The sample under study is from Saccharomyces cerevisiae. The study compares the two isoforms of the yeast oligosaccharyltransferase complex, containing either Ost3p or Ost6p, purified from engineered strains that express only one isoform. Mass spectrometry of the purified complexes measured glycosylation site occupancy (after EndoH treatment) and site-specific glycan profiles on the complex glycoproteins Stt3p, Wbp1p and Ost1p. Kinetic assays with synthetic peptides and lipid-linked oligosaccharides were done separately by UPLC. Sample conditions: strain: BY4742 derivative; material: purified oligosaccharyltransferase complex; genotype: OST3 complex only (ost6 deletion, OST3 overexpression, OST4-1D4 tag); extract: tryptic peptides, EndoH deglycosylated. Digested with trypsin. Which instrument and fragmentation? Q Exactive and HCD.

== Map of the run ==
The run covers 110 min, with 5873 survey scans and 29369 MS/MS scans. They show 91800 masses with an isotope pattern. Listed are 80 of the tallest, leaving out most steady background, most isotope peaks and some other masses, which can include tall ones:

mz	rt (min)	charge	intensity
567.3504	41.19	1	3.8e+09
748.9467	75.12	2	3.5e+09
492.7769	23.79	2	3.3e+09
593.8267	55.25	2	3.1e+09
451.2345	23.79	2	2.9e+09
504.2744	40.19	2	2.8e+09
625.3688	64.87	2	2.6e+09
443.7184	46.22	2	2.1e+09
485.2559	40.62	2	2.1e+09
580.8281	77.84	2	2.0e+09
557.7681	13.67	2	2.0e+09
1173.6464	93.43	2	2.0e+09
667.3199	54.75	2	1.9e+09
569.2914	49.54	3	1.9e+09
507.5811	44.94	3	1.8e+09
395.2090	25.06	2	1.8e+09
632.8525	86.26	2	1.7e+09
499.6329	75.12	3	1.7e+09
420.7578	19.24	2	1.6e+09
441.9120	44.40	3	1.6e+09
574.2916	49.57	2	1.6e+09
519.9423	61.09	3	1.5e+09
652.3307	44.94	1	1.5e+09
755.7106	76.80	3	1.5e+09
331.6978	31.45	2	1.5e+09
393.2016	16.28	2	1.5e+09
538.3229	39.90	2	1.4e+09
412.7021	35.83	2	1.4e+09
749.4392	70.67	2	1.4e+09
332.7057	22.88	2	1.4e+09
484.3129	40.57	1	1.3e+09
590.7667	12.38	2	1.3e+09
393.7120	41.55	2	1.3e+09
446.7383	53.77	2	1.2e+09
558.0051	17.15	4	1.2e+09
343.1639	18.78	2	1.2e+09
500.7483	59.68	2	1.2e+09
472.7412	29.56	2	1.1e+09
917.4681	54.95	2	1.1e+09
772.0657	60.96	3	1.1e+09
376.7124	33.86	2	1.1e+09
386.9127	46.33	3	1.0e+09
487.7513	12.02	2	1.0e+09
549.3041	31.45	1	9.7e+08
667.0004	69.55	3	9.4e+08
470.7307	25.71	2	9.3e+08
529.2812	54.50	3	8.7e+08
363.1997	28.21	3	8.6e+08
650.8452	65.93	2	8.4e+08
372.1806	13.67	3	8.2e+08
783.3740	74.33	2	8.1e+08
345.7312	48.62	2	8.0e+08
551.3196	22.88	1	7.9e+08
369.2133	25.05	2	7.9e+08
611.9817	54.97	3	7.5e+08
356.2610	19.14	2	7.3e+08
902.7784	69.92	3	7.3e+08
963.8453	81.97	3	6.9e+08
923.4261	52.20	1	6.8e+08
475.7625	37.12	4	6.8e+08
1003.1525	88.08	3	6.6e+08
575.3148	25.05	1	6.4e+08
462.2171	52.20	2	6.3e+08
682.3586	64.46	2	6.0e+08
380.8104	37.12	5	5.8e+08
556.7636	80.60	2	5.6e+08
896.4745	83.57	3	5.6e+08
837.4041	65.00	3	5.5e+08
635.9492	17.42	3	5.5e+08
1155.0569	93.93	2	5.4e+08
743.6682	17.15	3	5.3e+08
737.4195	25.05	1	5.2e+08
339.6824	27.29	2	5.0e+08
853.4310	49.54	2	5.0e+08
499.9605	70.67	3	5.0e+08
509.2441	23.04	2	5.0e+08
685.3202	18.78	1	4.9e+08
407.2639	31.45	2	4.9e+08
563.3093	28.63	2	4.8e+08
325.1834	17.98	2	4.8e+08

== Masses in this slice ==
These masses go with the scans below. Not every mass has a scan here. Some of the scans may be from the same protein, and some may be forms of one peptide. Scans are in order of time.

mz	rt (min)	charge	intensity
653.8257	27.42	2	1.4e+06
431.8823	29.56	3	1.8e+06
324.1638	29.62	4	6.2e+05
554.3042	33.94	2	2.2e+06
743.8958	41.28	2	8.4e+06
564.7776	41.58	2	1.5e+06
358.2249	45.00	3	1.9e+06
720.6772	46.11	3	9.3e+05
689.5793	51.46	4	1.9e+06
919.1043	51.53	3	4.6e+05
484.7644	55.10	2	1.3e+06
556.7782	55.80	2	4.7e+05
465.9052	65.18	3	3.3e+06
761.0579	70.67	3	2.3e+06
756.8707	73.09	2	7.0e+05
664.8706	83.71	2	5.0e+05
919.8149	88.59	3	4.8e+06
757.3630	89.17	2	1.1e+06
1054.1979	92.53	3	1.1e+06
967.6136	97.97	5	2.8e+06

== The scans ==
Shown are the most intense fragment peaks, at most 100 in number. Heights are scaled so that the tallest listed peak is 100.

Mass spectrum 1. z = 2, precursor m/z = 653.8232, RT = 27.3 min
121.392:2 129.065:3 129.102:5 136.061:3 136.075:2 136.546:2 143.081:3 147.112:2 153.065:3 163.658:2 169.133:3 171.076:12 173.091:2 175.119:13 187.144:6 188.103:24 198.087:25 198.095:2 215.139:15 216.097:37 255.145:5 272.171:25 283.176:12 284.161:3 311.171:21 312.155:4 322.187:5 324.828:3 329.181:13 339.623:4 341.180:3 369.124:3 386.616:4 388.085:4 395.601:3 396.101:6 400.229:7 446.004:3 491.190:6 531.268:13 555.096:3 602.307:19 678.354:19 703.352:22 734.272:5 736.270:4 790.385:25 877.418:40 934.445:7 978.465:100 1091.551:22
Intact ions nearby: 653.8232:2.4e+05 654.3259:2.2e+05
Possible sequences:
* NTITSSTAMQPR - confident
Annotation:
173.09	TA internal
175.12	y1
187.14	TI-CO internal
188.10	a2
198.09	b2-H2O
215.14	TI internal
216.10	b2
255.15	y2-NH3
272.17	y2
311.17	b3-H2O
312.16	b3-NH3
329.18	b3
400.23	y3
531.27	y4
602.31	y5
703.35	y6
790.39	y7
877.42	y8
978.47	y9
1091.55	y10

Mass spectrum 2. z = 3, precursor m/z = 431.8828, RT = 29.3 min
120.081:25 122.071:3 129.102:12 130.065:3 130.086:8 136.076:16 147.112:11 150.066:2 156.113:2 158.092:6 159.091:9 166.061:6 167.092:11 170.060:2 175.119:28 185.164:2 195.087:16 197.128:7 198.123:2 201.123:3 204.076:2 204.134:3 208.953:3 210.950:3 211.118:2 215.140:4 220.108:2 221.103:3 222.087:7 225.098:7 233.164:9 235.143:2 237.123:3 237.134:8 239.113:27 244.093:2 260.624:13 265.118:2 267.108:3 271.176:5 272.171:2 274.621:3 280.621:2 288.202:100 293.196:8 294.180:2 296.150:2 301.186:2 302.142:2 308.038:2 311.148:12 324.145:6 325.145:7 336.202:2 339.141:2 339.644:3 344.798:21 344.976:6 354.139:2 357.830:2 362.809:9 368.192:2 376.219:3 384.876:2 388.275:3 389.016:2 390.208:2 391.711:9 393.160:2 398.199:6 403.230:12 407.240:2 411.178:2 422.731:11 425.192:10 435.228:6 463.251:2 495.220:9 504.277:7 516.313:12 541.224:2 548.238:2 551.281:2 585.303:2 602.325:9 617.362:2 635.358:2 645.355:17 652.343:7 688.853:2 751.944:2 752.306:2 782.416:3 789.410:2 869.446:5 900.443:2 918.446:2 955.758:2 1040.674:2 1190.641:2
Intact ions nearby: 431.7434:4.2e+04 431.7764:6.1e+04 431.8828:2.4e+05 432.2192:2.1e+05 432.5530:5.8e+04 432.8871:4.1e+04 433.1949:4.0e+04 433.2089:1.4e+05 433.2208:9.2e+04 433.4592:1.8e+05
Possible sequences:
* THWSHEIDLR - confident
Annotation:
158.09	y1-NH3
159.09	immonium W
175.12	y1
211.12	a2
221.10	b2-H2O
225.10	SH internal
239.11	b2
267.11	HE internal
271.18	y2-NH3
288.20	y2
296.15	HW-CO internal
324.15	HW internal
325.15	b5^2
354.14	SHE internal
391.71	y6^2
398.20	y9^3
403.23	y3
411.18	HWS internal
425.19	b3
435.23	y7^2
495.22	HEID internal
516.31	y4
548.24	HWSH internal
645.36	y5
782.42	y6
869.45	y7

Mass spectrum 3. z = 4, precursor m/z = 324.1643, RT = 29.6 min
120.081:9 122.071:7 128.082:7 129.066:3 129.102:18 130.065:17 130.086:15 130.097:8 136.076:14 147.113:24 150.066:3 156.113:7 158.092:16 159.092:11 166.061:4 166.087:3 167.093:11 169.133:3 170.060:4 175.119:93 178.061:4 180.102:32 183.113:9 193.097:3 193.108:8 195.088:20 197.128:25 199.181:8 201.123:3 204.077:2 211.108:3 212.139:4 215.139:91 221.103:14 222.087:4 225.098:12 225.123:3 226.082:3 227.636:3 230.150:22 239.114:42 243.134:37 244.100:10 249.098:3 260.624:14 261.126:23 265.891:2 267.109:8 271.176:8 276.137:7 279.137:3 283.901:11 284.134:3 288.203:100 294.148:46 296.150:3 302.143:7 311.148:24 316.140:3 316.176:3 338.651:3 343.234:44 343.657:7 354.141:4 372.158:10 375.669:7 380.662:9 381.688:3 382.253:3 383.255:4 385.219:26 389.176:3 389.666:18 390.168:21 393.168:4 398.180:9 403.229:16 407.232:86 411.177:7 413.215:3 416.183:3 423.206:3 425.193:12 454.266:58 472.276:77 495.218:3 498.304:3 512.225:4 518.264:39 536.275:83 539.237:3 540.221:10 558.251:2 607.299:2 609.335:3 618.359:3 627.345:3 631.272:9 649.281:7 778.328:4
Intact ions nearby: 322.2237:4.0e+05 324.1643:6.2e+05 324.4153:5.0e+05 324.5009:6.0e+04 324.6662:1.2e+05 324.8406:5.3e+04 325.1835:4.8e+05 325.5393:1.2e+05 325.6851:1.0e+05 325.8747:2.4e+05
Same neutral mass as scan 2, at another charge and at about the same time. The peaks in common include scan 2's b2, b3, y1, y2 and y3.
Possible sequences:
* THWSHEIDLR - confident
Annotation:
158.09	y1-NH3
159.09	immonium W
175.12	y1
221.10	b2-H2O
239.11	b2
271.18	y2-NH3
288.20	y2
316.14	b5-H2O^2
354.14	SHE internal
380.66	b6-H2O^2
385.22	y3-H2O
389.67	b6^2
393.17	HWS-H2O internal
403.23	y3
411.18	HWS internal
425.19	b3
495.22	HEID internal
498.30	y4-H2O
512.23	b4
540.22	WSHE internal
627.35	y5-H2O
631.27	b5-H2O
649.28	b5
778.33	b6

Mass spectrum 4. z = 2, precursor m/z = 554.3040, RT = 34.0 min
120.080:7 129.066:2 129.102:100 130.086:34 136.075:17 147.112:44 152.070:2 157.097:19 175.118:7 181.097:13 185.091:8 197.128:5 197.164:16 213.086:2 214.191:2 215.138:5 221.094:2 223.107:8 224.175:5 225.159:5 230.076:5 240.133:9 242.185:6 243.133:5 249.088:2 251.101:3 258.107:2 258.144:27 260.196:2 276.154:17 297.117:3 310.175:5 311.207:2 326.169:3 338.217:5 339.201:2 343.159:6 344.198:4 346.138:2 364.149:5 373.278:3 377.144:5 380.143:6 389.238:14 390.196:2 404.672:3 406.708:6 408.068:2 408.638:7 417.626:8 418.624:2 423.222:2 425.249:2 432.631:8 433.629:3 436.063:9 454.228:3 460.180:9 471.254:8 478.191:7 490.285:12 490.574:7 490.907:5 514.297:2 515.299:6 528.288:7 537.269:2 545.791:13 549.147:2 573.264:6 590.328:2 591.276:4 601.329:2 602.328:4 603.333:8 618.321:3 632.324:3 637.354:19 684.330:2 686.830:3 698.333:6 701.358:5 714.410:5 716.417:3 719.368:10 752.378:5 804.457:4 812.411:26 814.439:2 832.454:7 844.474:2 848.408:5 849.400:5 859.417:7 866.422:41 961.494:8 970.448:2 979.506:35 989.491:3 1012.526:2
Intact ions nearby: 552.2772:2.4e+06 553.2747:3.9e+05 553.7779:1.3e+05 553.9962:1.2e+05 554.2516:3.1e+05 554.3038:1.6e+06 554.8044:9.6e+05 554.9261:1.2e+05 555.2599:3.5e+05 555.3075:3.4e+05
Possible sequences:
* KLNDFTLEK - confident
Annotation:
120.08	immonium F
129.10	y1-H2O
130.09	y1-NH3
147.11	y1
197.13	TL-H2O internal
214.19	a2
215.14	TL internal
224.18	b2-H2O
225.16	b2-NH3
230.08	ND internal
242.19	b2
243.13	LE internal
258.14	y2-H2O
276.15	y2
310.18	y5-H2O^2
338.22	b3-H2O
339.20	b3-NH3
343.16	LND internal
346.14	DFT-H2O internal
364.15	DFT internal
377.14	NDF internal
389.24	y3
454.23	b4-NH3
471.25	b4
478.19	NDFT internal
490.29	y4
545.79	precursor-NH3^2
590.33	a5
618.32	b5
637.35	y5
701.36	b6-H2O
719.37	b6
752.38	y6
804.46	a7
814.44	b7-H2O
832.45	b7
848.41	y7-H2O
849.40	y7-NH3
866.42	y7
961.49	b8
979.51	y8

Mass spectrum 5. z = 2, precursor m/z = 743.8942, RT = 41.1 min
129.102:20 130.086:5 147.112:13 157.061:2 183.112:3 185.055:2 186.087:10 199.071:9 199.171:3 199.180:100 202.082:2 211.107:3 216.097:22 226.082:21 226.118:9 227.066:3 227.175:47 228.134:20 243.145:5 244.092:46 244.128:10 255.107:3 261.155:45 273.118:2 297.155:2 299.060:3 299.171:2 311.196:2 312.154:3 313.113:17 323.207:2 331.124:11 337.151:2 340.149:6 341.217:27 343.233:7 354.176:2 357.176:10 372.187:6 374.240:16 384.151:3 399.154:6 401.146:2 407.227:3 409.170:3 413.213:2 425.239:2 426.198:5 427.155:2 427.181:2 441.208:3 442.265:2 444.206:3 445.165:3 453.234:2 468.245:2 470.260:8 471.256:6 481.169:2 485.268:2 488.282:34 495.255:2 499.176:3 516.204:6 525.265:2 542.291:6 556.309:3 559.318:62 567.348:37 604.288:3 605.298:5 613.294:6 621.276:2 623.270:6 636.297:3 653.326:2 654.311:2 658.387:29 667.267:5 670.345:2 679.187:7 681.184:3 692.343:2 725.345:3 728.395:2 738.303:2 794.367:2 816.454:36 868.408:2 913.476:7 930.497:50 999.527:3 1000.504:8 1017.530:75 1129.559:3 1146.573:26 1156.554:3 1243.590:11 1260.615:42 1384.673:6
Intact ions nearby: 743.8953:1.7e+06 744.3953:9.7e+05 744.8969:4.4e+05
Possible sequences:
* LLNESNASVANINK - confident
Annotation:
129.10	y1-H2O
130.09	y1-NH3
147.11	y1
186.09	NA internal
199.18	a2
202.08	SN internal
216.10	NE-CO internal
226.08	NE-H2O internal
227.18	b2
228.13	LN internal
243.15	y2-H2O
244.09	NE internal
244.13	y2-NH3
255.11	SNA-H2O internal
261.16	y2
273.12	SNA internal
299.17	ANI internal
313.11	NES-H2O internal
323.21	b3-H2O
331.12	NES internal
341.22	b3
357.18	LNE internal
372.19	NASV internal
374.24	y3
413.21	ANIN internal
442.27	a4
444.21	LNES internal
445.17	NESN internal
453.23	b4-NH3
470.26	b4
471.26	y4-NH3
488.28	y4
542.29	y5-NH3
559.32	y5
653.33	b6-H2O
654.31	b6-NH3
658.39	y6
725.35	b7-NH3
728.40	y7-NH3
816.45	y8
913.48	y9-NH3
930.50	y9
1000.50	y10-NH3
1017.53	y10
1146.57	y11
1243.59	y12-NH3
1260.62	y12

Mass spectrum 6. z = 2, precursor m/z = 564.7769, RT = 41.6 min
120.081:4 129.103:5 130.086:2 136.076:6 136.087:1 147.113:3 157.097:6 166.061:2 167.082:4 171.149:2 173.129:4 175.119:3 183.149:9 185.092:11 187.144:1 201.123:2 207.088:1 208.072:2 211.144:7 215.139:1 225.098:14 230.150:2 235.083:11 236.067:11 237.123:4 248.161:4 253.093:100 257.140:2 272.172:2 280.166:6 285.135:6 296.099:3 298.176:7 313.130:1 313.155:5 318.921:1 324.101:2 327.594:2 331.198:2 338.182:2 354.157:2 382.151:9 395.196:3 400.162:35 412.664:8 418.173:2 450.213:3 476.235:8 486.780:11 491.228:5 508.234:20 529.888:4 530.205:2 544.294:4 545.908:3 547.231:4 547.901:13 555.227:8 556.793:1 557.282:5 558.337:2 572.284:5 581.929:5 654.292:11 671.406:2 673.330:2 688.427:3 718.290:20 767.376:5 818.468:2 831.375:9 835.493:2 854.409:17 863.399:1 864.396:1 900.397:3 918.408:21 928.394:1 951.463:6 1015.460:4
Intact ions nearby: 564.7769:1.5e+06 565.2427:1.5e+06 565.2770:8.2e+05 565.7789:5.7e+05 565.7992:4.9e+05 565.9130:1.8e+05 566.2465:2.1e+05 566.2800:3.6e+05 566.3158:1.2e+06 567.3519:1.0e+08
Possible sequences:
* LPSIYC[Carbamidomethyl]M[Oxidation]TK - confident
Annotation:
129.10	y1-H2O
130.09	y1-NH3
136.08	immonium Y
147.11	y1
183.15	a2
211.14	b2
230.15	y2-H2O
248.16	y2
280.17	b3-H2O
298.18	b3
331.20	y3-CH4SO
395.20	y3
476.24	y8-CH4SO^2
491.23	y4-CH4SO
508.23	y8^2
555.23	y4
654.29	y5-CH4SO
718.29	y5
767.38	y6-CH4SO
831.38	y6
854.41	y7-CH4SO
900.40	y7-H2O
918.41	y7
951.46	y8-CH4SO
1015.46	y8

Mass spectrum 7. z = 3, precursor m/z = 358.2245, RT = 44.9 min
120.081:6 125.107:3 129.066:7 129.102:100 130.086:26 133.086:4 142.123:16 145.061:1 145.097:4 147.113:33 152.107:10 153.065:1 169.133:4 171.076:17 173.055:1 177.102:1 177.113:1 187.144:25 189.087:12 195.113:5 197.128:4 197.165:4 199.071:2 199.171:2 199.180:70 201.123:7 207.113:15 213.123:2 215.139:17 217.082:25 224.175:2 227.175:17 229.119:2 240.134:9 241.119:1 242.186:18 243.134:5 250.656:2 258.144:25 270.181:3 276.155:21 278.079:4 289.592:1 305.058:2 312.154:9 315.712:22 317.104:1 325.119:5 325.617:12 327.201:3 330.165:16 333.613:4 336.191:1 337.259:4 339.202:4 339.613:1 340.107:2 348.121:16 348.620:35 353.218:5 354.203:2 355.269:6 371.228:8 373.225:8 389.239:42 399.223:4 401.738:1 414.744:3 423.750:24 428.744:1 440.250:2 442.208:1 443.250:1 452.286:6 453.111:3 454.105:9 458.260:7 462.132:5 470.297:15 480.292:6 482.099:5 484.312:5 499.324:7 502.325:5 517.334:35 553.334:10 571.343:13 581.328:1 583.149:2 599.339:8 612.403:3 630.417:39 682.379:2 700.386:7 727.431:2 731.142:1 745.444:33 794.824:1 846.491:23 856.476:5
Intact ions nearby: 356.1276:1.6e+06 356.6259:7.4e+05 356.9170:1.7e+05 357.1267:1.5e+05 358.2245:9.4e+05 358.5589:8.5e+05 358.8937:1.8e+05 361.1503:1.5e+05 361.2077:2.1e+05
Possible sequences:
* LLTDLKIEK - confident
Annotation:
129.10	y1-H2O
130.09	y1-NH3
147.11	y1
187.14	LT-CO internal
189.09	TD-CO internal
197.13	LT-H2O internal
199.07	TD-H2O internal
199.18	a2
201.12	DL-CO internal
215.14	LT internal
217.08	TD internal
227.18	b2
229.12	DL internal
242.19	LK internal
243.13	IE internal
250.66	y4-NH3^2
258.14	y2-H2O
276.16	y2
312.15	LTD-H2O internal
315.71	y5^2
330.17	LTD internal
355.27	LKI internal
371.23	y3-H2O
373.23	y6^2
389.24	y3
414.74	y7-H2O^2
423.75	y7^2
443.25	b4
458.26	TDLK internal
470.30	DLKI internal
480.29	y8^2
484.31	LKIE internal
499.32	y4-H2O
517.33	y4
612.40	y5-H2O
630.42	y5
727.43	y6-H2O
745.44	y6
846.49	y7

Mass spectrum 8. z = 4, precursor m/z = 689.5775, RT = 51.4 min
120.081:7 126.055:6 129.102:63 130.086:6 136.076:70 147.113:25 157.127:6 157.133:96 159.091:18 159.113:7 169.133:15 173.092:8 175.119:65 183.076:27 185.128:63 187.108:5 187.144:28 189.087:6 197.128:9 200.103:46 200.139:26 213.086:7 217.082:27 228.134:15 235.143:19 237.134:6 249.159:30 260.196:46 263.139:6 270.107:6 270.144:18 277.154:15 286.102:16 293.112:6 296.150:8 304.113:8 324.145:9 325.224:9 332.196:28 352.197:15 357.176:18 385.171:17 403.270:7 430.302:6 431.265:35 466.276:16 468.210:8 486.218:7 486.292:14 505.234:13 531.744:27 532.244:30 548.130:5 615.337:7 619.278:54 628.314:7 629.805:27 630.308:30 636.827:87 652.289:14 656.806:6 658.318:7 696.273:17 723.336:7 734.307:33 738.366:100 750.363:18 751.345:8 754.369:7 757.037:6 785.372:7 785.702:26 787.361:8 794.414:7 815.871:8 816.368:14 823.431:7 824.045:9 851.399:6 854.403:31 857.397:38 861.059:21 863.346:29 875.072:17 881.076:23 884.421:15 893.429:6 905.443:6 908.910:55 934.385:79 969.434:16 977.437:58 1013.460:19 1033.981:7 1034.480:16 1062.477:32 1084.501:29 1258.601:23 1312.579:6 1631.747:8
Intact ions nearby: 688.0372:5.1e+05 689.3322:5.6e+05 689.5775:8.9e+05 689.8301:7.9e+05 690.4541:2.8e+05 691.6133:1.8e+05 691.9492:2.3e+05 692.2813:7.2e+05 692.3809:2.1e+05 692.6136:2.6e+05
Possible sequences:
* IATDSVTIHWENEPVKAEDNGSADR as its M+1 isotope - confident
Annotation:
157.13	a2
159.09	immonium W
175.12	y1
185.13	b2
286.10	TDS-H2O internal
304.11	TDS internal
325.22	PVK internal
352.20	TIH internal
505.23	y5
531.74	y10^2
532.24	y10^2 iso1
619.28	y6
629.81	y12^2
630.31	y12^2 iso1
723.34	y19^3
734.31	y7
751.35	y14^2
785.37	y21^3
785.70	y21^3 iso1
815.87	y15^2
816.37	y15^2 iso1
857.40	y23^3
863.35	y8
881.08	y24^3
908.91	y16^2
934.39	y9
977.44	y17^2
1033.98	y18^2
1034.48	y18^2 iso1
1062.48	y10
1084.50	y19^2
1258.60	y12

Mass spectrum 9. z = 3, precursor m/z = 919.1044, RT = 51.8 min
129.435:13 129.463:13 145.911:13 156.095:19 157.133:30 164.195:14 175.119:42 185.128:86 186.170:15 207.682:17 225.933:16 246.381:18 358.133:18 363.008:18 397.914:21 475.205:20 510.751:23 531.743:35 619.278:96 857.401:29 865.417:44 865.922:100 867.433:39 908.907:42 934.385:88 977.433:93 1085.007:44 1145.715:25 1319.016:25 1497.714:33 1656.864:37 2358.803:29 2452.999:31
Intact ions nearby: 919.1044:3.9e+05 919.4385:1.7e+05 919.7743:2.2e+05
Possible sequences:
* IATDSVTIHWENEPVKAEDNGSADR as its M+1 isotope - probable
Annotation:
157.13	a2
175.12	y1
185.13	b2
531.74	y10^2
619.28	y6
857.40	y23^3
908.91	y16^2
934.39	y9
977.43	y17^2

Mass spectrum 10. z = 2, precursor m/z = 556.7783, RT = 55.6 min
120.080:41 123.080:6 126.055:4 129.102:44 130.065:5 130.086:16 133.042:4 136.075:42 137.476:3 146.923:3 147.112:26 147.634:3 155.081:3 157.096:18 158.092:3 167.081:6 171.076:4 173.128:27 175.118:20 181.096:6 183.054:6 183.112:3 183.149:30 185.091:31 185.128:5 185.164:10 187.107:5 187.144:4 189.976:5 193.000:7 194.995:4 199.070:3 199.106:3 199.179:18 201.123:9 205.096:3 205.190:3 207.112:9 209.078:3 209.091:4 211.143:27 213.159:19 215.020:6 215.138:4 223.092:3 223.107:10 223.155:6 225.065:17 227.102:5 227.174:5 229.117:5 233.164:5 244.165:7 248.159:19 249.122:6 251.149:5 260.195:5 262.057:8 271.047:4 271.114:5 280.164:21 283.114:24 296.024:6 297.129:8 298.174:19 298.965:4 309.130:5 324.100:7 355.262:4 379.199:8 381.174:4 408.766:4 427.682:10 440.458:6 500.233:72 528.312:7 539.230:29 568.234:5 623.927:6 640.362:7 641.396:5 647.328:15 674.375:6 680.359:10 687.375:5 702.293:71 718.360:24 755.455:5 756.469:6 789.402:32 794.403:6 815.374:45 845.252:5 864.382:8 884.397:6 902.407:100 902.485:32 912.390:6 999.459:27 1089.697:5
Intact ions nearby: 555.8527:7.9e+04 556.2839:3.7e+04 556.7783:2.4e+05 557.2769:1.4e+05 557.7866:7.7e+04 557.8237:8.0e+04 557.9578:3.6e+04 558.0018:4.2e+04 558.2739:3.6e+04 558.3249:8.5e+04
Relative to scan 6, the neutral mass is about 16.00 Da lighter. The peaks in common include scan 6's b2, b3, y1 and y2. Moved by the same mass: scan 6's y3 to 379.20, y4 to 539.23, y5 to 702.29, y6 to 815.37, y7 to 902.41.
Possible sequences:
* LPSIYC[Carbamidomethyl]MTK - confident
Annotation:
129.10	y1-H2O
130.09	y1-NH3
133.04	immonium C(cam)
136.08	immonium Y
147.11	y1
157.10	PS-CO internal
167.08	PS-H2O internal
173.13	SI-CO internal
183.11	SI-H2O internal
183.15	a2
185.09	PS internal
201.12	SI internal
211.14	b2
248.16	y2
280.16	b3-H2O
298.17	b3
324.10	YC[Carbamidomethyl] internal
379.20	y3
500.23	y8^2
539.23	y4
702.29	y5
815.37	y6
884.40	y7-H2O
902.41	y7
999.46	y8

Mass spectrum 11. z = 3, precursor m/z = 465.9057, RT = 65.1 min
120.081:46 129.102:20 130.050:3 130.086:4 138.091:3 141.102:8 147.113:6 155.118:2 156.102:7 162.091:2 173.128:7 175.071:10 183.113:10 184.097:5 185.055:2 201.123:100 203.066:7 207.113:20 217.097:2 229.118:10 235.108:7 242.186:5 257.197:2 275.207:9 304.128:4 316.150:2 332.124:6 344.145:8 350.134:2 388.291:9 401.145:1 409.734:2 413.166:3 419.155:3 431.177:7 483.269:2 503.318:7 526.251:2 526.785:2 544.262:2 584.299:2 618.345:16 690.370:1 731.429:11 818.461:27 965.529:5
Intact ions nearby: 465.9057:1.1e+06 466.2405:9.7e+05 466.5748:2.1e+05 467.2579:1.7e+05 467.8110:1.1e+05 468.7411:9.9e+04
Possible sequences:
* DLDSFSIDDLKK - confident
Annotation:
120.08	immonium F
129.10	y1-H2O
130.09	y1-NH3
147.11	y1
175.07	DS-CO internal
185.06	DS-H2O internal
201.12	a2
203.07	DS internal
207.11	SF-CO internal
217.10	SF-H2O internal
229.12	b2
235.11	SF internal
242.19	LK internal
257.20	y2-H2O
275.21	y2
316.15	a3
332.12	DSF-H2O internal
344.15	b3
350.13	DSF internal
388.29	y3
409.73	y7^2
413.17	b4-H2O
431.18	b4
483.27	y8^2
503.32	y4
526.79	y9^2
584.30	y10^2
618.35	y5
731.43	y6
818.46	y7
965.53	y8

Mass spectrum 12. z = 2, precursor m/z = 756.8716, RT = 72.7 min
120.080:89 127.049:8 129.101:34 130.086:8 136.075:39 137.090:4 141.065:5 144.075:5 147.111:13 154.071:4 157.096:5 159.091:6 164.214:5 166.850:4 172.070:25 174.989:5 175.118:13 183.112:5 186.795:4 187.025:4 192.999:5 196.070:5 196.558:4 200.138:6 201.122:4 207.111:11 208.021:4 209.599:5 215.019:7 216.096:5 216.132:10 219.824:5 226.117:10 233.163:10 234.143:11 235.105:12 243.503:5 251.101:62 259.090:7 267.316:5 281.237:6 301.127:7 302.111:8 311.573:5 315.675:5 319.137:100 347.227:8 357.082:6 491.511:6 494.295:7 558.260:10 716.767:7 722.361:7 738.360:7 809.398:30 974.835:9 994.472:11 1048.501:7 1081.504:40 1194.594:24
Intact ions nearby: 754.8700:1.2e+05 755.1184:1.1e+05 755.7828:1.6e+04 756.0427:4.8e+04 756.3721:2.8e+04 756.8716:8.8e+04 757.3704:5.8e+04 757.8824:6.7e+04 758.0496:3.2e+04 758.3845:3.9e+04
Possible sequences:
* NGFLSNAGEEFLSK - confident
Annotation:
120.08	immonium F
129.10	y1-H2O
130.09	y1-NH3
144.08	a2
147.11	y1
172.07	b2
183.11	LS-H2O internal
201.12	LS internal
216.13	y2-H2O
234.14	y2
259.09	EE internal
301.13	b3-H2O
302.11	b3-NH3
319.14	b3
347.23	y3
494.30	y4
809.40	y7
994.47	y9
1081.50	y10
1194.59	y11

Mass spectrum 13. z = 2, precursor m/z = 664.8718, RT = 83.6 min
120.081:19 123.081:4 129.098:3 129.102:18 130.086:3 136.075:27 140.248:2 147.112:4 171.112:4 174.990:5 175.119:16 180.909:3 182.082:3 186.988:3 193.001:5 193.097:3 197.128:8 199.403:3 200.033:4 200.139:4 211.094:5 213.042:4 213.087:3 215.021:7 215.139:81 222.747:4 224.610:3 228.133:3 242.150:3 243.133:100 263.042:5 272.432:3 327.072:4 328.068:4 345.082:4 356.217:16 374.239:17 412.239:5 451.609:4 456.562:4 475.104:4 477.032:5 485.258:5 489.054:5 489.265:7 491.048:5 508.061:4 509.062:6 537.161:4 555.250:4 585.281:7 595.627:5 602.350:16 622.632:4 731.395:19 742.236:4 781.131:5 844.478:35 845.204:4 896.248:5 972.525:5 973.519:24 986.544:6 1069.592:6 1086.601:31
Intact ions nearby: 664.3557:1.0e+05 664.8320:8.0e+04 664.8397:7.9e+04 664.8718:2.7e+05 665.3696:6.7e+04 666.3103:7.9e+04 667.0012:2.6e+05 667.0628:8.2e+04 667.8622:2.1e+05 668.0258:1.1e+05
Possible sequences:
* LELELELDNLK - confident
Annotation:
129.10	y1-H2O
130.09	y1-NH3
147.11	y1
200.14	NL-CO internal
215.14	a2
228.13	NL internal
243.13	b2
356.22	b3
374.24	y3
485.26	b4
489.27	y4
602.35	y5
731.40	y6
844.48	y7
973.52	y8
1086.60	y9

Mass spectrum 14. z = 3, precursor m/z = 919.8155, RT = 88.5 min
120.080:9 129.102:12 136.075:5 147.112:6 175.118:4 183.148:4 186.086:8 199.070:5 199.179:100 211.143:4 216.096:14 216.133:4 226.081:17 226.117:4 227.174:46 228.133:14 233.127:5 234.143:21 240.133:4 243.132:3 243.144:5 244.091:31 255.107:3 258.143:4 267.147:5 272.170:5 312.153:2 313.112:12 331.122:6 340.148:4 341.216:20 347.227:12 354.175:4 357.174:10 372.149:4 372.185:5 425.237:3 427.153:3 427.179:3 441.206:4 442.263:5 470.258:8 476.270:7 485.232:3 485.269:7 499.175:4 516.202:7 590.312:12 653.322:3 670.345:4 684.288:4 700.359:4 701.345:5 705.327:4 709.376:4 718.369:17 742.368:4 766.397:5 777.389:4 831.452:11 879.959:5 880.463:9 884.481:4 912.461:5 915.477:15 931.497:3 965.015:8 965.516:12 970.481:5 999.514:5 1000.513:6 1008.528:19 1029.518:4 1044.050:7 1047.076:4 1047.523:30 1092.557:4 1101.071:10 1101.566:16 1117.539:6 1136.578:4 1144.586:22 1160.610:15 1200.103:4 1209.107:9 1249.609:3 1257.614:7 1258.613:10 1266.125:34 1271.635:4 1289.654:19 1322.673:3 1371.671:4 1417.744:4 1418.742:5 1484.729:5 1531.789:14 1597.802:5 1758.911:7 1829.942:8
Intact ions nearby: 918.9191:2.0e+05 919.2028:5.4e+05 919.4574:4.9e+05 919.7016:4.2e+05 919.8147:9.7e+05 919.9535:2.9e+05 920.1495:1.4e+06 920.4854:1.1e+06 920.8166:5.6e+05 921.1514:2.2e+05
Against scan 5, the neutral mass is about 1270.65 Da heavier. Shared peaks include that scan's b2, b3, b4 and y1. Shifted by that mass: scan 5's y2 to 1531.79 (y13 here), y4 to 1758.91 (y15 here), y5 to 1829.94 (y16 here).
Possible sequences:
* LLNESNASVANINKEIESLQNEISK - confident
Annotation:
129.10	y1-H2O
147.11	y1
186.09	NA internal
199.18	a2
216.10	NE-CO internal
216.13	y2-H2O
226.08	NE-H2O internal
227.17	b2
228.13	LN internal
234.14	y2
240.13	KE-H2O internal
243.13	EI internal
243.14	NK internal
244.09	NE internal
258.14	KE internal
313.11	NES-H2O internal
331.12	NES internal
341.22	b3
347.23	y3
354.18	NKE-H2O internal
357.17	LNE internal
372.15	QNE internal
372.19	NKE internal
442.26	a4
470.26	b4
476.27	y4
485.23	LQNE internal
485.27	INKE internal
590.31	y5
653.32	b6-H2O
700.36	y6-H2O
701.35	y6-NH3
709.38	y12^2
718.37	y6
742.37	b7
766.40	y13^2
831.45	y7
879.96	y15^2
880.46	y15^2 iso1
915.48	y16^2
965.02	y17^2
965.52	y17^2 iso1
1008.53	y18^2
1029.52	y9-H2O
1044.05	y19^2
1047.52	y9
1092.56	y20-NH3^2
1101.07	y20^2
1101.57	y20^2 iso1
1144.59	y21^2
1160.61	y10
1200.10	y22-H2O^2
1209.11	y22^2
1257.61	y23-NH3^2
1266.13	y23^2
1271.64	y11-H2O
1289.65	y11
1322.67	y24^2
1417.74	y12
1418.74	y12 iso1
1531.79	y13
1597.80	b15
1758.91	y15
1829.94	y16

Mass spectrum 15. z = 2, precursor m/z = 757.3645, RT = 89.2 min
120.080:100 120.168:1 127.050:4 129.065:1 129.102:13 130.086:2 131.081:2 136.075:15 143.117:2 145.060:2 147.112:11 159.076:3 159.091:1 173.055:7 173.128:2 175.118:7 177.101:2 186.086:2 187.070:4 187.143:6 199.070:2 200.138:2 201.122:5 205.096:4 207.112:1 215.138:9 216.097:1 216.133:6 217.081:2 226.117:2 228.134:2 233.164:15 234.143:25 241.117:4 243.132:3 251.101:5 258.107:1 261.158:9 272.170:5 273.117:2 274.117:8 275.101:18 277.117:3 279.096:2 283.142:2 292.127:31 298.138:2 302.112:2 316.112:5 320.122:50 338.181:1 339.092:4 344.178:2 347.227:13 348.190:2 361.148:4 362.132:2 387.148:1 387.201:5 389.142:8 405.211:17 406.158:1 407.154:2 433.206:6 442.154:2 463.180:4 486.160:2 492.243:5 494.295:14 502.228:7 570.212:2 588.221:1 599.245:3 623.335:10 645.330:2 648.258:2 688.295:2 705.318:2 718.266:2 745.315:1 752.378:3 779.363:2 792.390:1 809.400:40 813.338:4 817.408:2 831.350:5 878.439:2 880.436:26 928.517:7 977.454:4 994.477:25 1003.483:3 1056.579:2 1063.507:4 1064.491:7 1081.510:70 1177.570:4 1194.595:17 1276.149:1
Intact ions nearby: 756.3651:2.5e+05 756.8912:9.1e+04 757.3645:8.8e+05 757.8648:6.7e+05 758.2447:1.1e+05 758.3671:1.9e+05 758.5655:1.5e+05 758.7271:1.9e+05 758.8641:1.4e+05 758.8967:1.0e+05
Relative to scan 12, this peptide measures about 0.99 Da heavier. Shared peaks include scan 12's y1, y2, y3, y4, y7, y9, y10 and y11. Shifted by that mass: scan 12's b2 to 173.06, b3 to 320.12.
Possible sequences:
* N[Deamidated]GFLSNAGEEFLSK - confident
Annotation:
120.08	immonium F
129.07	AG internal
129.10	y1-H2O
130.09	y1-NH3
145.06	a2
147.11	y1
159.08	GE-CO internal
173.06	b2
173.13	LS-CO internal
177.10	GF-CO internal
186.09	NA internal
187.07	GE internal
201.12	LS internal
205.10	GF internal
216.13	y2-H2O
233.16	FL-CO internal
234.14	y2
258.11	AGE internal
261.16	FL internal
273.12	SNA internal
277.12	EF internal
292.13	a3
302.11	b3-H2O
316.11	GEE internal
320.12	b3
347.23	y3
348.19	FLS internal
387.15	AGEE internal
405.21	a4
406.16	EEF internal
433.21	b4
463.18	GEEF internal
494.30	y4
502.23	b5-H2O
623.34	y5
688.30	b7-NH3
705.32	b7
745.32	b8-NH3
752.38	y6
809.40	y7
880.44	y8
977.45	y9-NH3
994.48	y9
1063.51	y10-H2O
1064.49	y10-NH3
1081.51	y10
1177.57	y11-NH3
1194.60	y11

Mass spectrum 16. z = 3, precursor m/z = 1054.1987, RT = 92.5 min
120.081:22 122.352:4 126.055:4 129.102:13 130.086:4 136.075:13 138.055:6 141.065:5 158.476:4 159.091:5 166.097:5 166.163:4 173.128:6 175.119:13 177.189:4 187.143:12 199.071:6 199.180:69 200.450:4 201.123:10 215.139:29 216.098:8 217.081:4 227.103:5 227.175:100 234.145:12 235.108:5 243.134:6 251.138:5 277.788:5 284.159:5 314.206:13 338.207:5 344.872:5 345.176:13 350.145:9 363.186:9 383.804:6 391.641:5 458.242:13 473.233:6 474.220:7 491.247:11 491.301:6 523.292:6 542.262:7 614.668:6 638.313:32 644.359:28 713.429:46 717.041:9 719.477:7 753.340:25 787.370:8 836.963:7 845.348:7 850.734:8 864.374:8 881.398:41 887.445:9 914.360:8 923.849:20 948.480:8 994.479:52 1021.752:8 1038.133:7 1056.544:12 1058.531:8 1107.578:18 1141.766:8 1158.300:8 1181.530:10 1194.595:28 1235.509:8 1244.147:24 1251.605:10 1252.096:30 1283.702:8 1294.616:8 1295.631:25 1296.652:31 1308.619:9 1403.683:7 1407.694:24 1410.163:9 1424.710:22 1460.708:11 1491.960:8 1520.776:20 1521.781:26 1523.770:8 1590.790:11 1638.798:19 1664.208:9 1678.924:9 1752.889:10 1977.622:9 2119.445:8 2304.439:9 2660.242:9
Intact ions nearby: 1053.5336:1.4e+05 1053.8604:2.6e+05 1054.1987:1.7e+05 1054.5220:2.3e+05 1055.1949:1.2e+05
Possible sequences:
* ILIC[Carbamidomethyl]AQEDLHDVLSQQTSLLQDFQESK as its M+2 isotope - confident
Annotation:
120.08	immonium F
129.10	y1-H2O
130.09	y1-NH3
173.13	LS-CO internal
199.07	ES-H2O internal
199.18	a2
201.12	LS internal
216.10	SQ internal
217.08	ES internal
227.18	b2
234.15	y2
314.21	SLL internal
345.18	y3-H2O
363.19	y3
458.24	LIC[Carbamidomethyl]A internal
473.23	y4-H2O
474.22	y4-NH3
491.25	y4
638.31	y5
753.34	y6
864.37	y7-NH3
881.40	y7
994.48	y8
1056.54	b9
1107.58	y9
1194.60	y10
1294.62	y22^2
1295.63	y11
1308.62	b11
1407.69	b12
1410.16	y24^2
1520.78	b13
1521.78	b13 iso1
1590.79	b14-NH3
1638.80	y14

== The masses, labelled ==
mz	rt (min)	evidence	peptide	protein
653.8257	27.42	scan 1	NTITSSTAMQPR	YEL043W
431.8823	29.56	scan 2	THWSHEIDLR	YEL043W
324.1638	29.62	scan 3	THWSHEIDLR	YEL043W
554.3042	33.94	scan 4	KLNDFTLEK	YEL043W
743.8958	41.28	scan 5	LLNESNASVANINK	YEL043W
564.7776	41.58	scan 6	LPSIYC[Carbamidomethyl]M[Oxidation]TK	YEL043W
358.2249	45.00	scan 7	LLTDLKIEK	YEL043W
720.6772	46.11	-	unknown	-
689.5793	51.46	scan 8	IATDSVTIHWENEPVKAEDNGSADR as its M+1 isotope	YEL043W
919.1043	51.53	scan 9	IATDSVTIHWENEPVKAEDNGSADR as its M+1 isotope	YEL043W
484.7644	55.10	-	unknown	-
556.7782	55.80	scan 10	LPSIYC[Carbamidomethyl]MTK	YEL043W
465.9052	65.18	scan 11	DLDSFSIDDLKK	YEL043W
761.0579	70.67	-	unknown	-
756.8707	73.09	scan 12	NGFLSNAGEEFLSK	YEL043W
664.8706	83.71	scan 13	LELELELDNLK	YEL043W
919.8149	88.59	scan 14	LLNESNASVANINKEIESLQNEISK	YEL043W
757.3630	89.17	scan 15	N[Deamidated]GFLSNAGEEFLSK	YEL043W
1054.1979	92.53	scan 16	ILIC[Carbamidomethyl]AQEDLHDVLSQQTSLLQDFQESK as its M+2 isotope	YEL043W
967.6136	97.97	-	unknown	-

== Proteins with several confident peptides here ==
- Scans 1, 2, 3, 4, 5, 6, 7, 8, 9, 10, 11, 12, 13, 14, 15 and 16: 12 peptides of Uncharacterized protein YEL043W (YEL043W, P32618). These scans cover residues 49-73, 129-137, 153-164, 212-271, 286-294, 336-360 and 402-424 of its 956 residues.